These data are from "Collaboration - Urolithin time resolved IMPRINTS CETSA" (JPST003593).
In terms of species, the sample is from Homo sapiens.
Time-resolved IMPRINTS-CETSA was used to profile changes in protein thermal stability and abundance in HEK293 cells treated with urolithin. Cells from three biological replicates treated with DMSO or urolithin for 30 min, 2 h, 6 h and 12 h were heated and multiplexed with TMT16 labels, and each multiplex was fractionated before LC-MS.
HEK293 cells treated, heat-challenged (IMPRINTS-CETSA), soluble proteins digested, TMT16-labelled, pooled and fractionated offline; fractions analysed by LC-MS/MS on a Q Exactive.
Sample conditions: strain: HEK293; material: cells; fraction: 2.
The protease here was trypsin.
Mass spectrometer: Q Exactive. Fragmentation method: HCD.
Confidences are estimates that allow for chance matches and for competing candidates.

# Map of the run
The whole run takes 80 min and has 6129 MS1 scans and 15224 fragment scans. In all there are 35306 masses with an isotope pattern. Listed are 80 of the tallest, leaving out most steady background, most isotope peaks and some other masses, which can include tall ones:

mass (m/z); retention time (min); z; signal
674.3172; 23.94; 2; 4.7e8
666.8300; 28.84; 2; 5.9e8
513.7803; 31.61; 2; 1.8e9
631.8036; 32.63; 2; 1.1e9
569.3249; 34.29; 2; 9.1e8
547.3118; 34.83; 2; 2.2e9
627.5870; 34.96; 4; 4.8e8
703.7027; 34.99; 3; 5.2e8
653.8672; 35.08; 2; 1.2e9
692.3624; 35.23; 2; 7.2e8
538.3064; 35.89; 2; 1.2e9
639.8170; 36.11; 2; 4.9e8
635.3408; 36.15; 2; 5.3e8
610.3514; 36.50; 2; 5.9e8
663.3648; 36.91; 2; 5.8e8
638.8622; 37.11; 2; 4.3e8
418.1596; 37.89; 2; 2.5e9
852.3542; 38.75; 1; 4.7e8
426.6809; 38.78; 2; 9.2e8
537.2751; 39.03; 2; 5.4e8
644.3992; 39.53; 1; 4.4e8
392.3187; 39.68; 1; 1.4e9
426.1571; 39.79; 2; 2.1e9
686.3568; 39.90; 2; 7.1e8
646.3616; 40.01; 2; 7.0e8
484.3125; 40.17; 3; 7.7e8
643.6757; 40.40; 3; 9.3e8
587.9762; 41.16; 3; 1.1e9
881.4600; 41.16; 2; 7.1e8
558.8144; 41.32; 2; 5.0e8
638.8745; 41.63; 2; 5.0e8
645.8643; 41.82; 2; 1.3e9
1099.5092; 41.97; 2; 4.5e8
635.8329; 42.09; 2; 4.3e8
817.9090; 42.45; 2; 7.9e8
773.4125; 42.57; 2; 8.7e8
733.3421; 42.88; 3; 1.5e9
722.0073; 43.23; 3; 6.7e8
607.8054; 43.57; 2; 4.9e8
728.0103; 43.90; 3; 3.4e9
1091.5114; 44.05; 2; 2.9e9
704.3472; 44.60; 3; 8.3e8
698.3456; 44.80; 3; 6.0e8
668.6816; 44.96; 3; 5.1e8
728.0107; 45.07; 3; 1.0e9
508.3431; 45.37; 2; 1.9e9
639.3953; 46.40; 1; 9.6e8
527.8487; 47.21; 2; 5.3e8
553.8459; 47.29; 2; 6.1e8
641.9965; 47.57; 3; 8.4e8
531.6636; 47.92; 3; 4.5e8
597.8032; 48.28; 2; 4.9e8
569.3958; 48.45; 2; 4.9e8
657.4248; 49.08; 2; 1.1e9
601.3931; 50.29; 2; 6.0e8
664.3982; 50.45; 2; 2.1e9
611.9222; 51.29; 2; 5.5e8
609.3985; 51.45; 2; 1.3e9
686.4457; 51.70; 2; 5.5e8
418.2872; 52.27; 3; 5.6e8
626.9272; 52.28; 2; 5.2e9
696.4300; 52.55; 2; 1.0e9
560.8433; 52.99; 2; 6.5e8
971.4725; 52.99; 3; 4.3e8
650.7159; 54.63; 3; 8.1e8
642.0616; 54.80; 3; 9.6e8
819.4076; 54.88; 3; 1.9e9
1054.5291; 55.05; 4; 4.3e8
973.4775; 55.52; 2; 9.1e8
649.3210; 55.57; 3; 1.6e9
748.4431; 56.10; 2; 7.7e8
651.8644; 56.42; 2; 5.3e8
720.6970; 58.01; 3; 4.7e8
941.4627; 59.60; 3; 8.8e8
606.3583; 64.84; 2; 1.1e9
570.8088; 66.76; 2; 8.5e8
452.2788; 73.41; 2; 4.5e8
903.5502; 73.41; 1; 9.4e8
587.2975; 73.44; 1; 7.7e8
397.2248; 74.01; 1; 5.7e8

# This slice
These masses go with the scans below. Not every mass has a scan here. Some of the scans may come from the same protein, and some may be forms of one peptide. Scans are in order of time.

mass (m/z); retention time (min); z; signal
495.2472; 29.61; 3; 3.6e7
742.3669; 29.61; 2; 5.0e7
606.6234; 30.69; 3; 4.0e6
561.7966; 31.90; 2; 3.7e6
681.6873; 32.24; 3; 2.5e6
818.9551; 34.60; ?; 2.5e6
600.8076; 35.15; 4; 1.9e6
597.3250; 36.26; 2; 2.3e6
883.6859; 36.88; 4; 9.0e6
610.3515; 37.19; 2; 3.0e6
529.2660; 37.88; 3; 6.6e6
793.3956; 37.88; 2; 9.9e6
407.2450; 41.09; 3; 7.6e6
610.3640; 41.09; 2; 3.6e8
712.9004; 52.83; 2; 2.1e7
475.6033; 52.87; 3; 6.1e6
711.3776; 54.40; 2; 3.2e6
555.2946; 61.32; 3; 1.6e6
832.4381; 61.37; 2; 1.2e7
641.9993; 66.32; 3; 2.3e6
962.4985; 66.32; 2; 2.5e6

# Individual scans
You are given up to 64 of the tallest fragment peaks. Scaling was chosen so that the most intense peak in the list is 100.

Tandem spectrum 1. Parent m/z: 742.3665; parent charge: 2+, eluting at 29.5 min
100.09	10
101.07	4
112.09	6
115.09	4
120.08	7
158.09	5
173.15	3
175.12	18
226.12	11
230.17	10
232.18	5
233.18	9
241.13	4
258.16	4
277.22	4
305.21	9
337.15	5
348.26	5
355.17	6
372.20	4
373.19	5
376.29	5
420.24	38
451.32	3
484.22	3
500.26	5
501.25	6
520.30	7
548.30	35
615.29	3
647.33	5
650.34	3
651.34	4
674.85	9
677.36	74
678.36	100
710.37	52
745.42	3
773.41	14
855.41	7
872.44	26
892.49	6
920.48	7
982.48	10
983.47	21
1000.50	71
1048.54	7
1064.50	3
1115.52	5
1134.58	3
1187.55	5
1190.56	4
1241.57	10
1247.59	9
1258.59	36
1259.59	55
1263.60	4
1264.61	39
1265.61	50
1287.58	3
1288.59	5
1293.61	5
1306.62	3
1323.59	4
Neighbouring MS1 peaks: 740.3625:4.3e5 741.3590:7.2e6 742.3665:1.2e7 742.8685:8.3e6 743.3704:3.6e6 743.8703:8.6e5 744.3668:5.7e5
What it could be:
#1 [TMTpro]-DQPQFQNM[Oxidation]R [0.99]
From: UV excision repair protein RAD23 homolog A (RAD23A, P54725)
Marked peaks:
- Q immonium, 101.07
- R-NH3 immonium, 112.09
- F immonium, 120.08
- y1-NH3, 158.09
- y1, 175.12
- y2-CH4SO, 258.16
- intact tag, 305.21
- y3-CH4SO, 372.20
- b1, 420.24
- y4-CH4SO, 500.26
- a2, 520.30
- b2, 548.30
- y5-CH4SO, 647.33
- p-CH4SO(2+), 710.37
- a4, 745.42
- b4, 773.41
- y7-CH4SO, 872.44
- a5, 892.49
- b5, 920.48
- y8-CH4SO, 1000.50
- b6, 1048.54
- y8, 1064.50

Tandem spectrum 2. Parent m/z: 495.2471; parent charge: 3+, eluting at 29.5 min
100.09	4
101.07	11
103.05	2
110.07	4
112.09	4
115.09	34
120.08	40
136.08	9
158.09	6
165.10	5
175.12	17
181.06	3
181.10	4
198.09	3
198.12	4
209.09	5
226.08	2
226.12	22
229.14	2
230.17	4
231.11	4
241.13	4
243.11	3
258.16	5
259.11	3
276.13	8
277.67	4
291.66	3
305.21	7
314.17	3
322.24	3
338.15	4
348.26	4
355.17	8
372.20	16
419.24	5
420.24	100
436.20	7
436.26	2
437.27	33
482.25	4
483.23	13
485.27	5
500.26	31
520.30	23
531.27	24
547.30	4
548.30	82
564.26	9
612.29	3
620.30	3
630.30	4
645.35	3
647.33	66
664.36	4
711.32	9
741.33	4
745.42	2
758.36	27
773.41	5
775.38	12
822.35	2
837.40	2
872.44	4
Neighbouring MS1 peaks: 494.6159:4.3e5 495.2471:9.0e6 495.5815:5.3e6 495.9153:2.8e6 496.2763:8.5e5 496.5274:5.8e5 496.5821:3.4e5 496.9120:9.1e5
Same neutral mass as scan 1, at another charge and at about the same time. Recurring here: scan 1's b1, b2, b4 and y1.
What it could be:
#1 [TMTpro]-DQPQFQNM[Oxidation]R [0.99]
From: UV excision repair protein RAD23 homolog A (RAD23A, P54725)
Marked peaks:
- Q immonium, 101.07
- R-NH3 immonium, 112.09
- F immonium, 120.08
- y1-NH3, 158.09
- y1, 175.12
- QP-CO internal, 198.12
- QP internal, 226.12
- QN internal, 243.11
- y2-CH4SO, 258.16
- QF internal, 276.13
- intact tag, 305.21
- y3-CH4SO, 372.20
- b1, 420.24
- y3, 436.20
- y4-CH4SO, 500.26
- a2, 520.30
- b2-NH3, 531.27
- b2, 548.30
- y4, 564.26
- b3, 645.35
- y5-CH4SO, 647.33
- y5, 711.32
- a4, 745.42
- b4, 773.41
- y6-CH4SO, 775.38
- y6-NH3, 822.35
- y7-CH4SO, 872.44

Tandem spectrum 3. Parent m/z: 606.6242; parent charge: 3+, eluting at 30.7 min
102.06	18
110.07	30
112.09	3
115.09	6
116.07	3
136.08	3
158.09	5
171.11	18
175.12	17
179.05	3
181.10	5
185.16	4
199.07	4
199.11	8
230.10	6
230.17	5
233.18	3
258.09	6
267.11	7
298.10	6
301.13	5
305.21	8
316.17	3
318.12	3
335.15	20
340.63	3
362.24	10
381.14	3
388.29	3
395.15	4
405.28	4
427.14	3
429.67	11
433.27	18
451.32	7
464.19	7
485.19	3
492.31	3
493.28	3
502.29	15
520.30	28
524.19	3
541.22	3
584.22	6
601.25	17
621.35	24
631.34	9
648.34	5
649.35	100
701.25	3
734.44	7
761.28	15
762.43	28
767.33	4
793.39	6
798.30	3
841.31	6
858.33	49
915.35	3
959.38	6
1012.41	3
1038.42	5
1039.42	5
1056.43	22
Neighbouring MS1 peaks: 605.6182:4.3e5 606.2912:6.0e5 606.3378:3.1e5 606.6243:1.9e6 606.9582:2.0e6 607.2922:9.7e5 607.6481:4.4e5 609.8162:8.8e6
What it could be:
#1 [TMTpro]-GASELPTPC[Carbamidomethyl]HEC[Carbamidomethyl]R [0.99]
From: Diphthine methyltransferase (DPH7, Q9BTV6)
Marked peaks:
- E immonium, 102.06
- H immonium, 110.07
- R-NH3 immonium, 112.09
- y1-NH3, 158.09
- PT-CO internal, 171.11
- y1, 175.12
- PT-H2O internal, 181.10
- PT internal, 199.11
- PC[Carbamidomethyl]-CO internal, 230.10
- PC[Carbamidomethyl] internal, 258.09
- HE internal, 267.11
- C[Carbamidomethyl]H internal, 298.10
- y4(2+), 301.13
- intact tag, 305.21
- y2-NH3, 318.12
- y2, 335.15
- b1, 362.24
- y5(2+), 381.14
- PC[Carbamidomethyl]H internal, 395.15
- a2, 405.28
- C[Carbamidomethyl]HE internal, 427.14
- y6(2+), 429.67
- b2, 433.27
- y3, 464.19
- a3, 492.31
- b3-H2O, 502.29
- b3, 520.30
- PC[Carbamidomethyl]HE internal, 524.19
- y4-NH3, 584.22
- y4, 601.25
- a4, 621.35
- b4-H2O, 631.34
- b4, 649.35
- a5, 734.44
- y5, 761.28
- b5, 762.43
- y6-NH3, 841.31
- y6, 858.33
- y7, 959.38
- y8-H2O, 1038.42
- y8-H2O iso1, 1039.42
- y8, 1056.43

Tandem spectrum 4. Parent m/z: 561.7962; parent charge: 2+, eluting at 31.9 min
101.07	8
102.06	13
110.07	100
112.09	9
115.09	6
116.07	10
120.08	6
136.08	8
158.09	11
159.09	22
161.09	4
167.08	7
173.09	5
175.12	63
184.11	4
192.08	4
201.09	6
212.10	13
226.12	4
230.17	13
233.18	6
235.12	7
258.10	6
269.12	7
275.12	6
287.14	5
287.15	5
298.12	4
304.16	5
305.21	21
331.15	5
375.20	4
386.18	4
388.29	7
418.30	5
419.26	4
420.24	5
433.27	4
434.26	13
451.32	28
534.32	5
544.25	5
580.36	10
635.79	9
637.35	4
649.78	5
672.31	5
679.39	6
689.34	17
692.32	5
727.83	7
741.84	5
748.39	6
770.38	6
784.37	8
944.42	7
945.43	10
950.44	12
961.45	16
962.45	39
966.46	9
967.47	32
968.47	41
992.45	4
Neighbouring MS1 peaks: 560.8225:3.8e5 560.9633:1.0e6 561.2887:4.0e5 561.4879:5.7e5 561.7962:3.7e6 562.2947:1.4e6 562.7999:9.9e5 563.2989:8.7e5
What it could be: unknown

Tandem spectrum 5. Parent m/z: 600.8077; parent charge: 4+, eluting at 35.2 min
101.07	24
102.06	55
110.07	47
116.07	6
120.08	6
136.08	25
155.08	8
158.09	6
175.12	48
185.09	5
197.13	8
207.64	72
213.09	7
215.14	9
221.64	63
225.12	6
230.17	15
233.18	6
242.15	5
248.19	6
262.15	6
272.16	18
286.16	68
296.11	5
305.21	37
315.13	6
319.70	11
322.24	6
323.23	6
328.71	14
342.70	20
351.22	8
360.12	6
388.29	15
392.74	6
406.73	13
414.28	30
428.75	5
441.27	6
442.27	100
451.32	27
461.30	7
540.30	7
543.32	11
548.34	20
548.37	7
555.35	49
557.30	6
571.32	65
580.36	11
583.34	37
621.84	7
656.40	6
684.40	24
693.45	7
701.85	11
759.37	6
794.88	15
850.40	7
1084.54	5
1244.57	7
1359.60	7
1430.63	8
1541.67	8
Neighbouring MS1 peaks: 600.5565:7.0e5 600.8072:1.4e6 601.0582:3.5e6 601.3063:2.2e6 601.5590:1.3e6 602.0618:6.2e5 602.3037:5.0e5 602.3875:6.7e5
What it could be:
#1 [TMTpro]-HELQAN[Deamidated]C[Carbamidomethyl]YEEVK[TMTpro]DR [0.99]
From: Cofilin-1 (CFL1, P23528)
Marked peaks:
- Q immonium, 101.07
- E immonium, 102.06
- H immonium, 110.07
- Y immonium, 136.08
- y1-NH3, 158.09
- y1, 175.12
- b1(2+), 221.64
- LQ internal, 242.15
- b2(2+), 286.16
- intact tag, 305.21
- QAN[Deamidated] internal, 315.13
- b3(2+), 342.70
- b4(2+), 406.73
- a1, 414.28
- b1, 442.27
- y6(2+), 540.30
- a2, 543.32
- K[TMTpro]D internal, 548.34
- b2, 571.32
- y7(2+), 621.84
- a3, 656.40
- b3, 684.40
- y8(2+), 701.85
- y9(2+), 759.37
- y10(2+), 794.88
- y11-NH3(2+), 850.40

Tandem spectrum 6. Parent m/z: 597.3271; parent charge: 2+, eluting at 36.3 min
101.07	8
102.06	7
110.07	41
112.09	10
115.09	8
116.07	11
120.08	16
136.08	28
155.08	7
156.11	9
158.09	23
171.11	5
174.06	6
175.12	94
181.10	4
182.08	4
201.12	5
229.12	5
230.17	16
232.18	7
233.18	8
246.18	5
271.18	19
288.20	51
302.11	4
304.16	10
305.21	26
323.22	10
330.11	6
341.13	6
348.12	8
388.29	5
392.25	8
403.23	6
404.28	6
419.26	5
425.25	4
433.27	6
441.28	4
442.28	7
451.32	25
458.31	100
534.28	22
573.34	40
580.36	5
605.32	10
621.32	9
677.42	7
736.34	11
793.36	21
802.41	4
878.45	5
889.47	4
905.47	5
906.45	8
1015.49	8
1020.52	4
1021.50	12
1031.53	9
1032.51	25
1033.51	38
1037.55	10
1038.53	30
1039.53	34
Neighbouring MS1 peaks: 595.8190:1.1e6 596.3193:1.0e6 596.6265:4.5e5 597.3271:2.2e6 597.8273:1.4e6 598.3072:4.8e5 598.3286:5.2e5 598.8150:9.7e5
What it could be:
#1 [TMTpro]-SGGDDGLLR [0.99]
From: Diphthine methyltransferase (DPH7, Q9BTV6)
Marked peaks:
- R-NH3 immonium, 112.09
- y1-NH3, 158.09
- GL internal, 171.11
- y1, 175.12
- y2-NH3, 271.18
- y2, 288.20
- intact tag, 305.21
- b1, 392.25
- y4-NH3, 441.28
- y4, 458.31
- y5, 573.34
- b4, 621.32
- b5, 736.34
- b6, 793.36
- y8, 802.41
- a7, 878.45
- b7, 906.45

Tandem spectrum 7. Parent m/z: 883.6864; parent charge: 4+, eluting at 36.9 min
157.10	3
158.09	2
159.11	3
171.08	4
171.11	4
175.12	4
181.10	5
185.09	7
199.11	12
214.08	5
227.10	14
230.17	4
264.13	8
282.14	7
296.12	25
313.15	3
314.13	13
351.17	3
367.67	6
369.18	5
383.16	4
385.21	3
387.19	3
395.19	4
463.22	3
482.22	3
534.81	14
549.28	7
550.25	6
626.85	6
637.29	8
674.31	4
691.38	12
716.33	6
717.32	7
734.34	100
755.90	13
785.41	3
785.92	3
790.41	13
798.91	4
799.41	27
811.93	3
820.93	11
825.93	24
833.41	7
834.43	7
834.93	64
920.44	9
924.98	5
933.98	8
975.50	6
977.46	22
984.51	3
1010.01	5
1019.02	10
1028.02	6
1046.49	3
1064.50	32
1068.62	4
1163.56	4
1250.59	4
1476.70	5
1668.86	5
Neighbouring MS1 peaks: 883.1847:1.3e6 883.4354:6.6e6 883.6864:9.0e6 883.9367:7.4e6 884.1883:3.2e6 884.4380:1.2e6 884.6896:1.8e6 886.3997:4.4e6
What it could be:
#1 [TMTpro]-EDK[TMTpro]SPSEESAPTTSPESVSGSVPSSGSSGR at M+1 [0.99]
From: UV excision repair protein RAD23 homolog A (RAD23A, P54725)
Marked peaks:
- SP-CO internal, 157.10
- y1-NH3, 158.09
- PT-CO internal, 171.11
- y1, 175.12
- PT-H2O internal, 181.10
- SP internal, 185.09
- PT internal, 199.11
- PE internal, 227.10
- PSE-H2O internal, 296.12
- PSE internal, 314.13
- y8(2+), 367.67
- PTTS internal, 387.19
- y5, 463.22
- b4(2+), 534.81
- b2, 549.28
- y6, 550.25
- b6(2+), 626.85
- y7, 637.29
- b7(2+), 691.38
- y8-H2O, 716.33
- y8-NH3, 717.32
- y8, 734.34
- b8(2+), 755.90
- b9-H2O(2+), 790.41
- b9(2+), 799.41
- b10-H2O(2+), 825.93
- y9, 833.41
- b10(2+), 834.93
- y10, 920.44
- b12-H2O(2+), 924.98
- b12(2+), 933.98
- b13-H2O(2+), 975.50
- y11, 977.46
- b13(2+), 984.51
- b14-H2O(2+), 1019.02
- b14(2+), 1028.02
- y12-H2O, 1046.49
- y12, 1064.50
- b4, 1068.62
- y13, 1163.56
- y14, 1250.59
- y16, 1476.70
- b10, 1668.86

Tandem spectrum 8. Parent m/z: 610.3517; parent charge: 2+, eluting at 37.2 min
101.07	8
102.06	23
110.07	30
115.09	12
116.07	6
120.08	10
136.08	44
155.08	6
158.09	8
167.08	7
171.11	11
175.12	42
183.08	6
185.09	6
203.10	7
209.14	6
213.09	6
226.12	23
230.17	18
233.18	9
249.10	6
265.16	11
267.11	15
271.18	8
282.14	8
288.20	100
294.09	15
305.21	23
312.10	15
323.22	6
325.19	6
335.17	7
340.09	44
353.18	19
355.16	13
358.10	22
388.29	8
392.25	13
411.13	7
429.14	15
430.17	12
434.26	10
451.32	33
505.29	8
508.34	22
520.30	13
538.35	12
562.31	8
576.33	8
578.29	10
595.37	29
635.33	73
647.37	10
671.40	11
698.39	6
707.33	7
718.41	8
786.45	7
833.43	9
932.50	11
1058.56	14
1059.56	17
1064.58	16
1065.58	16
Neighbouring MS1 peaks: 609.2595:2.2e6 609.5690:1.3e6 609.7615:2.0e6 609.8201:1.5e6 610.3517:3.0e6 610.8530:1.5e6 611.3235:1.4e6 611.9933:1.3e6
What it could be:
#1 [TMTpro]-EAAAAVDIR [0.85]
From: Disco-interacting protein 2 homolog A (DIP2A, Q14689)
Marked peaks:
- E immonium, 102.06
- y1-NH3, 158.09
- y1, 175.12
- y2-NH3, 271.18
- y2, 288.20
- intact tag, 305.21
- b1, 434.26
- b2, 505.29
- b3, 576.33
- b4, 647.37
- y7-NH3, 698.39
- b5, 718.41
- y8, 786.45
- b7, 932.50

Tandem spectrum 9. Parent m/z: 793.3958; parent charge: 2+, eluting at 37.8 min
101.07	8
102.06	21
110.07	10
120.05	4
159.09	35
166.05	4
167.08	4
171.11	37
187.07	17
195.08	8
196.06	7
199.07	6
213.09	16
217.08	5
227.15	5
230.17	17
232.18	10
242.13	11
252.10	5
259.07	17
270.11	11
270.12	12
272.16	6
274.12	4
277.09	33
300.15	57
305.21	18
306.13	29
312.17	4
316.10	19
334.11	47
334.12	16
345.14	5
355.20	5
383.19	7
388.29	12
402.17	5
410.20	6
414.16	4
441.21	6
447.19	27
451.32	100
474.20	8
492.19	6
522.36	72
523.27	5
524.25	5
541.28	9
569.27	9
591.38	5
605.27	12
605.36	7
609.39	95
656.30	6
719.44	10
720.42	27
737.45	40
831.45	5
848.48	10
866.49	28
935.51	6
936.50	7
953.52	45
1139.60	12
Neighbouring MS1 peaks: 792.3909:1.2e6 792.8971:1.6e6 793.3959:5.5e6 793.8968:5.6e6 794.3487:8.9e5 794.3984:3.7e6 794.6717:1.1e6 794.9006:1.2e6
What it could be:
#1 LGEM[Oxidation]WSEQSAK[TMTpro] [0.99]
From: High mobility group protein B2 (HMGB2, P26583)
Marked peaks:
- Q immonium, 101.07
- E immonium, 102.06
- W immonium, 159.09
- b2, 171.11
- GE internal, 187.07
- SE-H2O internal, 199.07
- SE internal, 217.08
- EM[Oxidation]-H2O internal, 259.07
- a3, 272.16
- WS internal, 274.12
- EM[Oxidation] internal, 277.09
- b3, 300.15
- intact tag, 305.21
- M[Oxidation]W-CO internal, 306.13
- GEM[Oxidation]-H2O internal, 316.10
- GEM[Oxidation] internal, 334.11
- M[Oxidation]W internal, 334.12
- SEQ internal, 345.14
- b4-CH4SO, 383.19
- b4, 447.19
- y1, 451.32
- y2, 522.36
- b5-CH4SO, 569.27
- y3-H2O, 591.38
- y3, 609.39
- b6-CH4SO, 656.30
- y4-H2O, 719.44
- y4-NH3, 720.42
- y4, 737.45
- y5-H2O, 848.48
- y5, 866.49
- y6-H2O, 935.51
- y6-NH3, 936.50
- y6, 953.52
- y7, 1139.60

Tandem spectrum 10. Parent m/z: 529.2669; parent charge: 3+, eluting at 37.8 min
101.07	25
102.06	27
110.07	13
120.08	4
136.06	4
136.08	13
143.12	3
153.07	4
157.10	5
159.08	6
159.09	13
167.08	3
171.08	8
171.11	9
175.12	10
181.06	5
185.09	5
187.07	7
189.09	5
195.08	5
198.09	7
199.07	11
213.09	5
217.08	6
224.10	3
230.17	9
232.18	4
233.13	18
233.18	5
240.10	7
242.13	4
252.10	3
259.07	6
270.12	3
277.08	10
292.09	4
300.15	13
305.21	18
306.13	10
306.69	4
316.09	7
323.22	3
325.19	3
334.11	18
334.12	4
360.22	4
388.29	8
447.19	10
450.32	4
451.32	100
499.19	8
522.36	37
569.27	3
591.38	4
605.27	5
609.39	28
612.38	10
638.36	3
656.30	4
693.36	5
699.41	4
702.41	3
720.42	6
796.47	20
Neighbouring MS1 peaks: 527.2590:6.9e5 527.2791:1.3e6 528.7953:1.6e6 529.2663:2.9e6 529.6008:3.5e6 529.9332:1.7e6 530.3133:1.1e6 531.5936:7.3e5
The same neutral mass as scan 9, at another charge and at about the same time. Shared peaks include that scan's b2, b3, b4, y1, y2 and y3.
What it could be:
#1 LGEM[Oxidation]WSEQSAK[TMTpro] [0.98]
From: High mobility group protein B2 (HMGB2, P26583)
Marked peaks:
- Q immonium, 101.07
- E immonium, 102.06
- a2, 143.12
- W immonium, 159.09
- b2, 171.11
- b3, 300.15
- intact tag, 305.21
- GEM[Oxidation]-H2O internal, 316.09
- GEM[Oxidation] internal, 334.11
- y4-H2O(2+), 360.22
- b4, 447.19
- y1, 451.32
- y2, 522.36
- b5-CH4SO, 569.27
- y3-H2O, 591.38
- y3, 609.39
- b6-CH4SO, 656.30
- y4-NH3, 720.42

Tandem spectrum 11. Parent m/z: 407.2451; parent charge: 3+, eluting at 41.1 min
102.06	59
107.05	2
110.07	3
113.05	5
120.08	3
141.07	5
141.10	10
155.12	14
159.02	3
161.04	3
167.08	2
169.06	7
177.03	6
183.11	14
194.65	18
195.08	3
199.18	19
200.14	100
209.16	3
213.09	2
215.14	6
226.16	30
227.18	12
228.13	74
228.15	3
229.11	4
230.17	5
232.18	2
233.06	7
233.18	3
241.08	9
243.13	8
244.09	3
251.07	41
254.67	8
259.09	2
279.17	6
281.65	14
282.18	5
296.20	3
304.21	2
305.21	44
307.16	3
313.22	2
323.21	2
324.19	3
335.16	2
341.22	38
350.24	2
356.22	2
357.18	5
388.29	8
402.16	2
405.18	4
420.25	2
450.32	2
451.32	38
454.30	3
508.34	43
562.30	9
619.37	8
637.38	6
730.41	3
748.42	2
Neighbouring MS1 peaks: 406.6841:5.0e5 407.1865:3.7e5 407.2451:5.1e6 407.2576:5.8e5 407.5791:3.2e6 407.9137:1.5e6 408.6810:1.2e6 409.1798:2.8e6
What it could be:
#1 NIILEEGK[TMTpro] [0.99]
From: Cofilin-1 (CFL1, P23528)
Marked peaks:
- E immonium, 102.06
- II-CO internal, 199.18
- a2, 200.14
- LE-CO internal, 215.14
- y1(2+), 226.16
- II internal, 227.18
- b2, 228.13
- EE-H2O internal, 241.08
- LE internal, 243.13
- y2(2+), 254.67
- EE internal, 259.09
- intact tag, 305.21
- a3, 313.22
- b3-H2O, 323.21
- b3-NH3, 324.19
- b3, 341.22
- ILE internal, 356.22
- y1, 451.32
- b4, 454.30
- y2, 508.34
- y3-H2O, 619.37
- y3, 637.38
- y4-H2O, 748.42

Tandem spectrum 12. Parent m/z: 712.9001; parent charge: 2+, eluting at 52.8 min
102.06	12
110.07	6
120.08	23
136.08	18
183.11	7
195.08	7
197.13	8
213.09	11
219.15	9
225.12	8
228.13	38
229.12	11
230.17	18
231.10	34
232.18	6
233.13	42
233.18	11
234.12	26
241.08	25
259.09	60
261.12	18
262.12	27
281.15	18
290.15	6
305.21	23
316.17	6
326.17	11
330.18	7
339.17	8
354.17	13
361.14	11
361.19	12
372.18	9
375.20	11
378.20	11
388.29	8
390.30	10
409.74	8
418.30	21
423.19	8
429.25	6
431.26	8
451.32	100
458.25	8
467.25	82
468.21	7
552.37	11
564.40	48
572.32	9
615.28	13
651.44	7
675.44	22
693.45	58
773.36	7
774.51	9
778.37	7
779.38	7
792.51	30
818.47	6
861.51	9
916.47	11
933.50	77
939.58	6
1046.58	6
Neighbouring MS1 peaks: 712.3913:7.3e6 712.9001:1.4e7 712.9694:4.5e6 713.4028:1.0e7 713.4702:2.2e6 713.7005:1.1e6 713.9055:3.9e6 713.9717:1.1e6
What it could be:
#1 EEINFVEIK[TMTpro] [0.99]
From: Proline-rich protein PRCC (PRCC, Q92733)
Marked peaks:
- a1, 102.06
- F immonium, 120.08
- a2, 231.10
- b2-H2O, 241.08
- b2, 259.09
- intact tag, 305.21
- b3-H2O, 354.17
- NFV internal, 361.19
- b3, 372.18
- INF internal, 375.20
- y1, 451.32
- b4-H2O, 468.21
- y2, 564.40
- b5-H2O, 615.28
- y3-H2O, 675.44
- y3, 693.45
- y4-H2O, 774.51
- y4, 792.51
- y5, 939.58

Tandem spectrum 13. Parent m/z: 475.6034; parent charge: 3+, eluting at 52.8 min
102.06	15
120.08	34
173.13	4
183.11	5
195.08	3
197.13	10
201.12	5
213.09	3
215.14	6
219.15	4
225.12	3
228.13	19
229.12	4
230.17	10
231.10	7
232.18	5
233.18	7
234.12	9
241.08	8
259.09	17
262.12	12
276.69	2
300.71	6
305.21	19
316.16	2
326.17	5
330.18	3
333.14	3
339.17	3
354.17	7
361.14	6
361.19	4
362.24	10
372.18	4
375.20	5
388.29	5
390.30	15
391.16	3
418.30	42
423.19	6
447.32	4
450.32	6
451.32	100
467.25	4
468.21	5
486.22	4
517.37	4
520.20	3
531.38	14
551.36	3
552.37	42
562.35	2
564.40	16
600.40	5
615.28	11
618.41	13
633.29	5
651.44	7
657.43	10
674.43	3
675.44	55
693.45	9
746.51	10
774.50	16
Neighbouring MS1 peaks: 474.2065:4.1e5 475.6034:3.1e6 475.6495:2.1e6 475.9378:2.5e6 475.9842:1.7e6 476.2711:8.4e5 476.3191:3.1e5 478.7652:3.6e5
The same neutral mass as scan 12, at another charge and at about the same time. The peaks in common include that scan's b2, b3, y1, y2 and y3.
What it could be:
#1 EEINFVEIK[TMTpro] [0.99]
From: Proline-rich protein PRCC (PRCC, Q92733)
Marked peaks:
- a1, 102.06
- F immonium, 120.08
- VE-CO internal, 201.12
- IN internal, 228.13
- VE internal, 229.12
- a2, 231.10
- NF-CO internal, 234.12
- b2-H2O, 241.08
- b2, 259.09
- NF internal, 262.12
- intact tag, 305.21
- b3-H2O, 354.17
- NFV internal, 361.19
- b3, 372.18
- INF internal, 375.20
- y1, 451.32
- b4-H2O, 468.21
- b4, 486.22
- y2, 564.40
- b5-H2O, 615.28
- b5, 633.29
- y3-H2O, 675.44
- y3, 693.45
- y4-H2O, 774.50

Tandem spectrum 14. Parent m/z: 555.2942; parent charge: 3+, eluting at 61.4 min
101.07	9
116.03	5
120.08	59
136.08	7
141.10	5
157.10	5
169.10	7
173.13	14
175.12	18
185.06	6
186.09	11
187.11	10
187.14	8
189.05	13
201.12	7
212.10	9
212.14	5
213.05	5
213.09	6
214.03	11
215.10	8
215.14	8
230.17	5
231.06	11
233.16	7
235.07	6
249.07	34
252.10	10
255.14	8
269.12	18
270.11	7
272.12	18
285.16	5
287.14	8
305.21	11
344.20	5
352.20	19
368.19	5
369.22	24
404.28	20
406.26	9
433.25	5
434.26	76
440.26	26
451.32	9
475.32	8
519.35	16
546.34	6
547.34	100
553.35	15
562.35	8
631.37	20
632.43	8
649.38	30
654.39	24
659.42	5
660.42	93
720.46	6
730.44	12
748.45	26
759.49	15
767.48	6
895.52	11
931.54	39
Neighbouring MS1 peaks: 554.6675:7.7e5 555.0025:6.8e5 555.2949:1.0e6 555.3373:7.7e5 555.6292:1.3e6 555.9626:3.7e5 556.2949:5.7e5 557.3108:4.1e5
What it could be:
#1 [TMTpro]-EILVGDVGQTVDD [0.99]
From: Cofilin-1 (CFL1, P23528)
Marked peaks:
- Q immonium, 101.07
- y1-H2O, 116.03
- y2-H2O, 231.06
- y2, 249.07
- GQT-H2O internal, 269.12
- VGD internal, 272.12
- VGQ internal, 285.16
- GQT internal, 287.14
- intact tag, 305.21
- a1, 406.26
- b1, 434.26
- a2, 519.35
- b2, 547.34
- a3, 632.43
- b3, 660.42
- b4, 759.49
- b6, 931.54

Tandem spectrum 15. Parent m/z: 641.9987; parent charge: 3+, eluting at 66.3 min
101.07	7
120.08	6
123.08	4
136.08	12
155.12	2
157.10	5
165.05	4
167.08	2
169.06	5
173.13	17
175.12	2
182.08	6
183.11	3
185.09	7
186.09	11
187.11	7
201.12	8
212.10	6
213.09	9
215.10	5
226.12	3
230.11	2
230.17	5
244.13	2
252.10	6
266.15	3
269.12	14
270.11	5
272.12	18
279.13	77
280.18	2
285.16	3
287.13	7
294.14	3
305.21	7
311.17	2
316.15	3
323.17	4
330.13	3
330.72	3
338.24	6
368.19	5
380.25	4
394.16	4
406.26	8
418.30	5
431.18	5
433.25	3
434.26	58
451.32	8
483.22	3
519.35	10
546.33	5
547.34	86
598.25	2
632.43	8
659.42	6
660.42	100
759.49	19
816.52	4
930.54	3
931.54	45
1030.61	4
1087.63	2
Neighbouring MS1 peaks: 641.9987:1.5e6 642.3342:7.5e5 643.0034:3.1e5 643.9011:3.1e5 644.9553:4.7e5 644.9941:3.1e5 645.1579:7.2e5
Relative to scan 14, this peptide measures about 260.11 Da heavier. Recurring here: that scan's b1, b2, b3, b4 and b6.
What it could be:
#1 [TMTpro]-EILVGDVGQTVDDPY [0.99]
From: Cofilin-1 (CFL1, P23528)
Marked peaks:
- Q immonium, 101.07
- Y immonium, 136.08
- VG internal, 157.10
- TV-CO internal, 173.13
- y1, 182.08
- TV-H2O internal, 183.11
- DP-CO internal, 185.09
- GQ internal, 186.09
- DV-CO internal, 187.11
- TV internal, 201.12
- QT-H2O internal, 212.10
- DP internal, 213.09
- DV internal, 215.10
- QT internal, 230.11
- GQT-H2O internal, 269.12
- VGD internal, 272.12
- y2, 279.13
- VGQ internal, 285.16
- GQT internal, 287.13
- intact tag, 305.21
- TVD internal, 316.15
- VDD internal, 330.13
- y3, 394.16
- a1, 406.26
- TVDD internal, 431.18
- b1, 434.26
- a2, 519.35
- b2, 547.34
- a3, 632.43
- b3, 660.42
- b4, 759.49
- b5, 816.52
- b6, 931.54
- b7, 1030.61
- b8, 1087.63

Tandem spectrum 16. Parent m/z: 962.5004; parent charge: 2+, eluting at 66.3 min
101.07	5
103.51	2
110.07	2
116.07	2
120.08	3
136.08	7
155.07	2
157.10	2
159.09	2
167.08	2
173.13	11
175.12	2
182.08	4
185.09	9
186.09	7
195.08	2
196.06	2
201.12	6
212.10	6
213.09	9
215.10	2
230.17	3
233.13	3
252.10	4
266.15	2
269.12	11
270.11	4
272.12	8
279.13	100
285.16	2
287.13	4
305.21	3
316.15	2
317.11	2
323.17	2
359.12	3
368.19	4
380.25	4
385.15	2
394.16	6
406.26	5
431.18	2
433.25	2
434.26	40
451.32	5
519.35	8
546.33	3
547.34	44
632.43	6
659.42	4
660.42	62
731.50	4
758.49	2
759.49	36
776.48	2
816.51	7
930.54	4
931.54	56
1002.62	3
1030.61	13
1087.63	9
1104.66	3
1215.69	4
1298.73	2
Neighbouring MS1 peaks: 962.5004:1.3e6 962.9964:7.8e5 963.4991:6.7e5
The same neutral mass as scan 15, at another charge and at about the same time. The peaks in common include scan 15's b4, b5, b6, b7, b8, y1, y2 and y3.
What it could be:
#1 [TMTpro]-EILVGDVGQTVDDPY [0.99]
From: Cofilin-1 (CFL1, P23528)
Marked peaks:
- Q immonium, 101.07
- Y immonium, 136.08
- VG internal, 157.10
- TV-CO internal, 173.13
- y1, 182.08
- DP-CO internal, 185.09
- GQ internal, 186.09
- TV internal, 201.12
- DP internal, 213.09
- DV internal, 215.10
- GQT-H2O internal, 269.12
- VGD internal, 272.12
- y2, 279.13
- VGQ internal, 285.16
- GQT internal, 287.13
- intact tag, 305.21
- TVD internal, 316.15
- y3, 394.16
- a1, 406.26
- TVDD internal, 431.18
- b1, 434.26
- a2, 519.35
- b2, 547.34
- a3, 632.43
- b3, 660.42
- a4, 731.50
- b4, 759.49
- b5, 816.51
- b6, 931.54
- a7, 1002.62
- b7, 1030.61
- b8, 1087.63
- b9, 1215.69
- b10-H2O, 1298.73

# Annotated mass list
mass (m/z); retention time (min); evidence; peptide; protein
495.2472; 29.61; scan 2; [TMTpro]-DQPQFQNM[Oxidation]R; RAD23A
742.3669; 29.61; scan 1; [TMTpro]-DQPQFQNM[Oxidation]R; RAD23A
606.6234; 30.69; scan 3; [TMTpro]-GASELPTPC[Carbamidomethyl]HEC[Carbamidomethyl]R; DPH7
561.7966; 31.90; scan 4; unknown; -
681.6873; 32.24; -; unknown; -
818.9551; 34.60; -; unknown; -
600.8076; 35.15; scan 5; [TMTpro]-HELQAN[Deamidated]C[Carbamidomethyl]YEEVK[TMTpro]DR; CFL1
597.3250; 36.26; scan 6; [TMTpro]-SGGDDGLLR; DPH7
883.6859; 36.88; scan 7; [TMTpro]-EDK[TMTpro]SPSEESAPTTSPESVSGSVPSSGSSGR at M+1; RAD23A
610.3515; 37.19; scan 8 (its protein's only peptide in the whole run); [TMTpro]-EAAAAVDIR; DIP2A (rests on one peptide)
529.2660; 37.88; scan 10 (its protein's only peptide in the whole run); LGEM[Oxidation]WSEQSAK[TMTpro]; HMGB2 (rests on one peptide)
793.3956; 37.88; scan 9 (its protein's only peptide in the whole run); LGEM[Oxidation]WSEQSAK[TMTpro]; HMGB2 (rests on one peptide)
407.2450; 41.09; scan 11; NIILEEGK[TMTpro]; CFL1
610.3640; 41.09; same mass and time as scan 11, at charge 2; NIILEEGK[TMTpro]; CFL1
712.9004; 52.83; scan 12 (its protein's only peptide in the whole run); EEINFVEIK[TMTpro]; PRCC (rests on one peptide)
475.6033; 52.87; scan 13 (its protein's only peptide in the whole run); EEINFVEIK[TMTpro]; PRCC (rests on one peptide)
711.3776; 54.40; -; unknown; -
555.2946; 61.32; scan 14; [TMTpro]-EILVGDVGQTVDD; CFL1
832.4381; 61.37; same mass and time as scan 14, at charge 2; [TMTpro]-EILVGDVGQTVDD; CFL1
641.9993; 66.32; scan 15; [TMTpro]-EILVGDVGQTVDDPY; CFL1
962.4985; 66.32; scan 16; [TMTpro]-EILVGDVGQTVDDPY; CFL1

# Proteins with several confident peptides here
- Scans 1, 2 and 7: 2 peptides of UV excision repair protein RAD23 homolog A (RAD23A, P54725). These scans cover residues 120-149 and 237-245 of its 363 residues.
- Scans 3 and 6: 2 peptides of Diphthine methyltransferase (DPH7, Q9BTV6). These scans cover residues 213-221 and 369-381 of its 452 residues.
- Scans 5, 11, 14, 15 and 16: 4 peptides of Cofilin-1 (CFL1, P23528). These scans cover residues 46-68 and 133-146 of its 166 residues.